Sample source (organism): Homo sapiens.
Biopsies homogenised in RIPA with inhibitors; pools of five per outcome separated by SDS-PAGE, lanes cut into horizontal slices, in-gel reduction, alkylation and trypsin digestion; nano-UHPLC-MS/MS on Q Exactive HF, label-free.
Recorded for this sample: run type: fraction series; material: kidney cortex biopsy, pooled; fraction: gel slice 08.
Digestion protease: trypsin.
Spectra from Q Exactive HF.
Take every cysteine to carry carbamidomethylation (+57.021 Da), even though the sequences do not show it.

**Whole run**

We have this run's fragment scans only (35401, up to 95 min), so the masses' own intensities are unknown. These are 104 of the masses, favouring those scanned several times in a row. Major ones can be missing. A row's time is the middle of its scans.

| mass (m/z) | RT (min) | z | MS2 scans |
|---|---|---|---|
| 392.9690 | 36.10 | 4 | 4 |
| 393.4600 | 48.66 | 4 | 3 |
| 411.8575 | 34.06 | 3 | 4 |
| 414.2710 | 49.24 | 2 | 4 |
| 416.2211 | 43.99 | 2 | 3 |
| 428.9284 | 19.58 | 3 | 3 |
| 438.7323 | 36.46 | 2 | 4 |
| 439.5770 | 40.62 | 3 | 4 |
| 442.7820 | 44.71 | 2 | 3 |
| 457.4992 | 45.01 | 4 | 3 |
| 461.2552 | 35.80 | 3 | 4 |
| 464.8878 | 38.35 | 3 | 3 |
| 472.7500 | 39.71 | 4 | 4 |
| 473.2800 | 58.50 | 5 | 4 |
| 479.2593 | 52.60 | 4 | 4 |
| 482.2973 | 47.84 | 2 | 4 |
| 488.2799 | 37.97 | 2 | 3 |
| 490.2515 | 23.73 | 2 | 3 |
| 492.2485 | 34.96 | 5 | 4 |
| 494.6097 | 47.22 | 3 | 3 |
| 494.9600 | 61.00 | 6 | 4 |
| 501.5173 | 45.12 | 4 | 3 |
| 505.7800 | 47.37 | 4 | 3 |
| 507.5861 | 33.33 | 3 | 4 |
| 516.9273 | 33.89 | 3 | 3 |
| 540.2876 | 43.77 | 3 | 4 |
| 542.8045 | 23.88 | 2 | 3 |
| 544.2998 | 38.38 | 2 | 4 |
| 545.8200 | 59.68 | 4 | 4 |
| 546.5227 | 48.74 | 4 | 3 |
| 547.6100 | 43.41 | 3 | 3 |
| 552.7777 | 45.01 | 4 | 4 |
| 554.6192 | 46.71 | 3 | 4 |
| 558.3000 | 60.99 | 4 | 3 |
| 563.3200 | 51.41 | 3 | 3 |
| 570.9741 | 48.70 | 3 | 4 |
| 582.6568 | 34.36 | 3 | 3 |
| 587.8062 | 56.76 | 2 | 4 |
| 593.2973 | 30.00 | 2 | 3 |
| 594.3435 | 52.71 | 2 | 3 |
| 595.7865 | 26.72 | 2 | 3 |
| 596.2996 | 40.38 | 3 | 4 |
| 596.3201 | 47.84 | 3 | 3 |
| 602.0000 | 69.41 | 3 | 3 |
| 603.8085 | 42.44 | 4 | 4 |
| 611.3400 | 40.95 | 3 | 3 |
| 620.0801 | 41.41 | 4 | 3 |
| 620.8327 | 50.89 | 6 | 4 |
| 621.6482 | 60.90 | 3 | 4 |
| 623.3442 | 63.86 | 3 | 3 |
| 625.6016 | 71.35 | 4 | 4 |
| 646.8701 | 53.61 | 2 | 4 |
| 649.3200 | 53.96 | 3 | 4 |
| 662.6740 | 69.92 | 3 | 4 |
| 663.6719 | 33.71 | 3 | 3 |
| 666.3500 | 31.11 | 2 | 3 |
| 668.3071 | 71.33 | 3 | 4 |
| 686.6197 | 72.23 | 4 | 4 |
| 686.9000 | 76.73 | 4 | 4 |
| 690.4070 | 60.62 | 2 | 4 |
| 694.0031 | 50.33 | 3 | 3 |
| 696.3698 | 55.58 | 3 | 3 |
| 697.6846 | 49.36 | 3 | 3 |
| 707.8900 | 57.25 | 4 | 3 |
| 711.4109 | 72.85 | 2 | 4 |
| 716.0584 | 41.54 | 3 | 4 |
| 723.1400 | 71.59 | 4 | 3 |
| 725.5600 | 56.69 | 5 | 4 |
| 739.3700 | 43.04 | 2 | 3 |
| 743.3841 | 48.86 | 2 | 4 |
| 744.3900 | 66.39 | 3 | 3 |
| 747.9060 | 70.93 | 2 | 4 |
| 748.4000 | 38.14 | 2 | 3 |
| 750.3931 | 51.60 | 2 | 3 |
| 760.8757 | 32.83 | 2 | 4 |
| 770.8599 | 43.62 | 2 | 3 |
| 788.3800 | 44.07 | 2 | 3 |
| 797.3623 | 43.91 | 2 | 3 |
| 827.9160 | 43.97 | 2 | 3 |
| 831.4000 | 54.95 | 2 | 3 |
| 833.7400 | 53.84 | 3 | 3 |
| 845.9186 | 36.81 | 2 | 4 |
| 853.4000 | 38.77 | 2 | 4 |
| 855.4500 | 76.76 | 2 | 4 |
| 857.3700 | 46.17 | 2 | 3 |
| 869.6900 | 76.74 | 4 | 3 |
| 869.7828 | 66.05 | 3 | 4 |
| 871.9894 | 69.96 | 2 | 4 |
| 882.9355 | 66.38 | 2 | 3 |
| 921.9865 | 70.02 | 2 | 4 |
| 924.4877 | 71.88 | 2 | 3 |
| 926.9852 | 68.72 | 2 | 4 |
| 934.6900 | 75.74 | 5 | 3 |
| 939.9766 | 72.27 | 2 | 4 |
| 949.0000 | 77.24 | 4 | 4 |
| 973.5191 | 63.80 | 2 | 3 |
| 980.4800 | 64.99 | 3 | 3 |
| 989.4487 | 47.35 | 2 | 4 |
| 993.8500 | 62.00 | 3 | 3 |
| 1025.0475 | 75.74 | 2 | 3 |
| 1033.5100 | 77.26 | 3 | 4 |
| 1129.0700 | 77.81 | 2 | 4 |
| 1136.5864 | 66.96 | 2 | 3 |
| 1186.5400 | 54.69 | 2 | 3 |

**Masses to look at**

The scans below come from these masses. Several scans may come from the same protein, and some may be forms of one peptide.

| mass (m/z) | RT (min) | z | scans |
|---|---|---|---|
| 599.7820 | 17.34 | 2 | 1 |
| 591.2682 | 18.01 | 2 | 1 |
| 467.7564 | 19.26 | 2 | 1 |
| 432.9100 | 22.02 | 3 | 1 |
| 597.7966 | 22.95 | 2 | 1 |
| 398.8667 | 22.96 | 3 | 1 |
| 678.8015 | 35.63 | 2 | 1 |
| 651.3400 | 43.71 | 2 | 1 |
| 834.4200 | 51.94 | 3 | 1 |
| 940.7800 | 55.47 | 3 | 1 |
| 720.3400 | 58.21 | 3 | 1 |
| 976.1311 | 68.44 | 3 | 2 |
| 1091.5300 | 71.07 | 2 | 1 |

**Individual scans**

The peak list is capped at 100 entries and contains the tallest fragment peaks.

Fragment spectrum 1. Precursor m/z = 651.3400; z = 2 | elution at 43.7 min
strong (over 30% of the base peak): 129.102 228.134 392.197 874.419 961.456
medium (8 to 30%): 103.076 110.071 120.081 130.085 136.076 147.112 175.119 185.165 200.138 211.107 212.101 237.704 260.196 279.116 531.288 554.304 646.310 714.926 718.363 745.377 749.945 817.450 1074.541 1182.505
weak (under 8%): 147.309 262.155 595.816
Peptide call: LNISEVDEQVR
Probability correct: 0.99
Source protein: AMP deaminase 3 (AMPD3, Q01432)
Fragment assignments:
  175.119 y1
  531.288 y4
  646.310 y5
  745.377 y6
  874.419 y7
  961.456 y8
  1074.541 y9
  228.134 b2
  211.107 b2-NH3
  200.138 a2

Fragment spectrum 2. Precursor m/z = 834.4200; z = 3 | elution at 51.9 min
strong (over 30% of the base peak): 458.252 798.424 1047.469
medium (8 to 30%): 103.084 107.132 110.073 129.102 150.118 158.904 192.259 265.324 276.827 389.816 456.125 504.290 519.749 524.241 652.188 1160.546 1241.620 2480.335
Peptide call: RVTFPSDEDIVSGAVEPKDPWR at M+1
Probability correct: 0.90
Source protein: Protein phosphatase 1 regulatory subunit 37 (PPP1R37, O75864)
Fragment assignments:
  458.252 y3
  798.424 y6
  1241.620 y11
  504.290 b4
  1047.469 b9
  524.241 b9++
  1160.546 b10

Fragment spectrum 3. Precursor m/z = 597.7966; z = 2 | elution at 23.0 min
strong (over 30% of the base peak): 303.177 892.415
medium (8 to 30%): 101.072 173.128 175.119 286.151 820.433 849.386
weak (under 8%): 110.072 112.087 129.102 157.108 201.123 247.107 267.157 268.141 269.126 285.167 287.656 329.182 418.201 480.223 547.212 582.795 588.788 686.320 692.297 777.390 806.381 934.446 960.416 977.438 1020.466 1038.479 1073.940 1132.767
Peptide call: SLQYERDQR
Probability correct: 0.99
Source protein: Oxysterol-binding protein 1 (OSBP, P22059)
Fragment assignments:
  175.119 y1
  303.177 y2
  418.201 y3
  287.656 y4++
  201.123 b2
  329.182 b3
  777.390 b6
  892.415 b7
  1020.466 b8
  157.108 y1-H2O
  285.167 y2-H2O
  286.151 y2-NH3
  686.320 y5-NH3
  849.386 y6-NH3
  977.438 y7-NH3
  173.128 a2
  588.788 p-H2O++
  101.072 imm Q
  112.087 imm R-NH3

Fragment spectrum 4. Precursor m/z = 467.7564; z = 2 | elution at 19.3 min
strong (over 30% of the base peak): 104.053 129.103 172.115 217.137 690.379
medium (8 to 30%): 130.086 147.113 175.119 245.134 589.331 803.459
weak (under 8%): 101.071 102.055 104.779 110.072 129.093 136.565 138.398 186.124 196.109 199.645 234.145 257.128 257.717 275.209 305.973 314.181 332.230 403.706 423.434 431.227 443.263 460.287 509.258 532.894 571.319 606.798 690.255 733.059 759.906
Peptide call: MLTEQGKK
Probability correct: 0.99
Source protein: NAD(P) transhydrogenase, mitochondrial (NNT, Q13423)
Fragment assignments:
  147.113 y1
  275.209 y2
  332.230 y3
  460.287 y4
  589.331 y5
  690.379 y6
  803.459 y7
  245.134 b2
  129.103 y1-H2O
  130.086 y1-NH3
  443.263 y4-NH3
  571.319 y5-H2O
  217.137 a2
  186.124 GK internal
  314.181 QGK internal
  101.071 imm Q
  102.055 imm E
  104.053 imm M

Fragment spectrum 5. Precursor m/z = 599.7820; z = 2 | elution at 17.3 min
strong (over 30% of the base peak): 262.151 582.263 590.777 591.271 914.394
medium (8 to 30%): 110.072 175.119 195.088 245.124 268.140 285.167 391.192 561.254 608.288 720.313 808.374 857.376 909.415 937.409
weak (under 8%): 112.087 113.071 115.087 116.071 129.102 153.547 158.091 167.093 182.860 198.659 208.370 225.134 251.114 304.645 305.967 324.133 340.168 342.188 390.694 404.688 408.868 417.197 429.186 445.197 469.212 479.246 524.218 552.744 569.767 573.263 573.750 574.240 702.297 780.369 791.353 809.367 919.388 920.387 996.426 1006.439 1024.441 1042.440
Peptide call: QRGHEAEESR
Probability correct: 0.99
Source protein: Oxysterol-binding protein 1 (OSBP, P22059)
Fragment assignments:
  175.119 y1
  262.151 y2
  391.192 y3
  591.271 y5
  720.313 y6
  857.376 y7
  429.186 y7++
  914.394 y8
  285.167 b2
  342.188 b3
  479.246 b4
  608.288 b5
  304.645 b5++
  340.168 b6++
  808.374 b7
  404.688 b7++
  937.409 b8
  469.212 b8++
  1024.441 b9
  158.091 y1-NH3
  245.124 y2-NH3
  573.263 y5-H2O
  574.240 y5-NH3
  702.297 y6-H2O
  268.140 b2-NH3
  920.387 b8-NH3
  1006.439 b9-H2O
  780.369 a7
  909.415 a8
  590.777 p-H2O++
  167.093 GH-CO internal
  195.088 GH internal
  110.072 imm H
  112.087 imm R-NH3

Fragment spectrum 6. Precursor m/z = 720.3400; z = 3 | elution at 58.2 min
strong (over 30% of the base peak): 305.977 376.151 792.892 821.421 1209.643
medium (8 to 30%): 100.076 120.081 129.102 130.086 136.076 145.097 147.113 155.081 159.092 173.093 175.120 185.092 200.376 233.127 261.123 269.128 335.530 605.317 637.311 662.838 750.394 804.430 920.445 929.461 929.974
Peptide call: ATEDGTPYDPYKALWFER
Probability correct: 0.99
Source protein: Oxysterol-binding protein 1 (OSBP, P22059)
Fragment assignments:
  175.120 y1
  637.311 y4
  750.394 y5
  821.421 y6
  1209.643 y9
  605.317 y9++
  662.838 y10++
  792.892 y12++
  929.461 y15++
  173.093 b2
  920.445 y15-H2O++
  155.081 b2-H2O
  145.097 a2
  233.127 PY-CO internal
  261.123 PY internal
  376.151 PYD internal
  120.081 imm F
  136.076 imm Y
  159.092 imm W

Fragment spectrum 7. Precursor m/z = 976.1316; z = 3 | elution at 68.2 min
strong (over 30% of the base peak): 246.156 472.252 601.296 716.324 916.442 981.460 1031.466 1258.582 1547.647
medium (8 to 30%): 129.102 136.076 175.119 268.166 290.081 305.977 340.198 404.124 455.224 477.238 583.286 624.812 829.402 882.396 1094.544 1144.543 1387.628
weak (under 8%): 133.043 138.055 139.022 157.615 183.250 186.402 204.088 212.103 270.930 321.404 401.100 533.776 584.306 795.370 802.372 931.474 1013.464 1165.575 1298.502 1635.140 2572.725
Peptide call: YPNKYESVIATLCENLDSLDEPEAR
Probability correct: 0.99
Source protein: AP-1 complex subunit beta-1 (AP1B1, Q10567)
Fragment assignments:
  175.119 y1
  246.156 y2
  472.252 y4
  601.296 y5
  716.324 y6
  829.402 y7
  916.442 y8
  1031.466 y9
  1144.543 y10
  1258.582 y11
  1387.628 y12
  1547.647 y13
  795.370 b6
  882.396 b7
  981.460 b8
  1094.544 b9
  1165.575 b10
  455.224 y4-NH3
  583.286 y5-H2O
  1013.464 y9-H2O
  624.812 b11-H2O++
  212.103 PN internal
  290.081 CE internal
  340.198 PNK internal
  404.124 CEN internal
  133.043 imm C(cam)
  136.076 imm Y

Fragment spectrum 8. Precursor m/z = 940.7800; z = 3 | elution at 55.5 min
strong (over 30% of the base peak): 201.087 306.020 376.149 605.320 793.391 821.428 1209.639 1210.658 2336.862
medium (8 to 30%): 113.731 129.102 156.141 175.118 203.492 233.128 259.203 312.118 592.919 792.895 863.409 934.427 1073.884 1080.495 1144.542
Peptide call: EAEAMKATEDGTPYDPYKALWFER at M+2
Probability correct: 0.60
Source protein: Oxysterol-binding protein 1 (OSBP, P22059), if the peptide is right
Fragment assignments:
  175.118 y1
  821.428 y6
  1209.639 y9
  605.320 y9++
  792.895 y12++
  201.087 b2
  863.409 y14-NH3++
  312.118 b3-H2O
  934.427 p-NH3+++
  376.149 PYD internal
  793.391 y12++ 13C

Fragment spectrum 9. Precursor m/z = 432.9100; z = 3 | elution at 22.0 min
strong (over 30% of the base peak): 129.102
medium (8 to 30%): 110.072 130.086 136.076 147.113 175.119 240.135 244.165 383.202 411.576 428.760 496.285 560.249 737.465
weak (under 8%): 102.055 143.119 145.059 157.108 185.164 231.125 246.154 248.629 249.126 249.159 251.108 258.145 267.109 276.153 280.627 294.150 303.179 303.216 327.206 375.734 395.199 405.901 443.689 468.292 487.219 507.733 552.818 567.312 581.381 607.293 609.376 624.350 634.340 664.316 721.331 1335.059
Peptide call: RPEILKHEM[+15.9949]K
Probability correct: 0.99
Source protein: AP-1 complex subunit beta-1 (AP1B1, Q10567)
Fragment assignments:
  147.113 y1
  294.150 y2
  560.249 y4
  280.627 y4++
  383.202 b3
  496.285 b4
  609.376 b5
  737.465 b6
  129.102 y1-H2O
  130.086 y1-NH3
  248.629 y4-CH4SO++
  240.135 b4-NH3++
  428.760 b7-H2O++
  468.292 a4
  411.576 p-CH4SO+++
  102.055 imm E
  110.072 imm H

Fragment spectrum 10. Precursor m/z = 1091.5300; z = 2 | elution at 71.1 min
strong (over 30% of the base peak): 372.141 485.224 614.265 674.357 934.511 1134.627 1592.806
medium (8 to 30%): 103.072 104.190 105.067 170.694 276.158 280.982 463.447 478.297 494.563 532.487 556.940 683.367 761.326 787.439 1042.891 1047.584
Peptide call: SQDQMTEDLSLFLGNNTIR
Probability correct: 0.90
Source protein: Zinc finger CCCH domain-containing protein 14 (ZC3H14, Q6PJT7)
Fragment assignments:
  674.357 y6
  787.439 y7
  934.511 y8
  1047.584 y9
  1134.627 y10
  1592.806 y14

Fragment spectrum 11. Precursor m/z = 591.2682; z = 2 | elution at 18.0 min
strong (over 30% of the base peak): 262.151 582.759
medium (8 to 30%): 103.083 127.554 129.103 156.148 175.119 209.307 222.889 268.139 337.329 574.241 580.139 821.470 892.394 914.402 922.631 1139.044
Against scan 5, the neutral mass is about 17.03 Da lighter. Shared peaks include that scan's y1, y2 and y8. Shifted by that mass: scan 5's b2 to 268.139.
Peptide call: [-17.0265]-QRGHEAEESR
Probability correct: 0.90
Source protein: Oxysterol-binding protein 1 (OSBP, P22059)
Fragment assignments:
  175.119 y1
  262.151 y2
  914.402 y8
  268.139 b2
  574.241 b5-NH3
  582.759 p-NH3++

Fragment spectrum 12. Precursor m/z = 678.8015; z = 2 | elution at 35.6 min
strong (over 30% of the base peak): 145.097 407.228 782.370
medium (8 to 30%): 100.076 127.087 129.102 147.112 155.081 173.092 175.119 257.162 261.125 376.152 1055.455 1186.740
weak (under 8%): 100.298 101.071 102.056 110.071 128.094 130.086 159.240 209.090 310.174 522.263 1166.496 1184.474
Peptide call: ATEDGTPYDPYK
Probability correct: 0.99
Source protein: Oxysterol-binding protein 1 (OSBP, P22059)
Fragment assignments:
  147.112 y1
  310.174 y2
  407.228 y3
  782.370 y6
  173.092 b2
  129.102 y1-H2O
  130.086 y1-NH3
  1166.496 y10-H2O
  155.081 b2-H2O
  145.097 a2
  376.152 PYD internal
  102.056 imm E

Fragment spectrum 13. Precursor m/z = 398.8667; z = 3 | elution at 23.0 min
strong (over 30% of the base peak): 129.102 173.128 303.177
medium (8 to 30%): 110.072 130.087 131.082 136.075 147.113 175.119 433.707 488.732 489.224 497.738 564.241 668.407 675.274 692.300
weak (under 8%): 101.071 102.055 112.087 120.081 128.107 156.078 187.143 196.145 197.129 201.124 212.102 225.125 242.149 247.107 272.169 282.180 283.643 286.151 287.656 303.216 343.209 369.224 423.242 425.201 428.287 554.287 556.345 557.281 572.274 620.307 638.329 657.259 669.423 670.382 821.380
Same neutral mass as scan 3, at another charge and at about the same time. Recurring here: that scan's b2, y1, y2 and y4++.
Peptide call: SLQYERDQR
Probability correct: 0.99
Source protein: Oxysterol-binding protein 1 (OSBP, P22059)
Fragment assignments:
  175.119 y1
  303.177 y2
  287.656 y4++
  433.707 y6++
  497.738 y7++
  554.287 y8++
  201.124 b2
  286.151 y2-NH3
  557.281 y4-NH3
  425.201 y6-NH3++
  488.732 y7-H2O++
  489.224 y7-NH3++
  173.128 a2
  242.149 LQ internal
  564.241 YERD internal
  101.071 imm Q
  102.055 imm E
  112.087 imm R-NH3
  136.075 imm Y

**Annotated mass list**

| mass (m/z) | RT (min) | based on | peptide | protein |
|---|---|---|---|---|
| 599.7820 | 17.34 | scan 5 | QRGHEAEESR | OSBP |
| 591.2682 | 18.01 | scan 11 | [-17.0265]-QRGHEAEESR | OSBP |
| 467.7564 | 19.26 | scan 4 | MLTEQGKK | NNT |
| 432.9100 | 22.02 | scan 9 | RPEILKHEM[+15.9949]K | AP1B1 |
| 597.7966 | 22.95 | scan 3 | SLQYERDQR | OSBP |
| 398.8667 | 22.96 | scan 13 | SLQYERDQR | OSBP |
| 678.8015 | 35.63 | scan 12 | ATEDGTPYDPYK | OSBP |
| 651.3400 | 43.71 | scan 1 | LNISEVDEQVR | AMPD3 |
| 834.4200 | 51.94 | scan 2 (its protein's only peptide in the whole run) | RVTFPSDEDIVSGAVEPKDPWR at M+1 | PPP1R37 (rests on one peptide) |
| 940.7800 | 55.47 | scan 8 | EAEAMKATEDGTPYDPYKALWFER at M+2 (uncertain) | OSBP, if the peptide is right |
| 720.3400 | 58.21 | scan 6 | ATEDGTPYDPYKALWFER | OSBP |
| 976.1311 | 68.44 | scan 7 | YPNKYESVIATLCENLDSLDEPEAR | AP1B1 |
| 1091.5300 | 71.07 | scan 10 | SQDQMTEDLSLFLGNNTIR | ZC3H14 |

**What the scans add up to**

- Scans 3, 5, 6, 11, 12 and 13: 4 peptides of Oxysterol-binding protein 1 (OSBP, P22059). These scans cover residues 293-301, 668-677 and 757-774 of its 807 residues. Scan 8 may belong here too.
- Scans 7 and 9: 2 peptides of AP-1 complex subunit beta-1 (AP1B1, Q10567). These scans cover residues 313-322 and 421-445 of its 949 residues.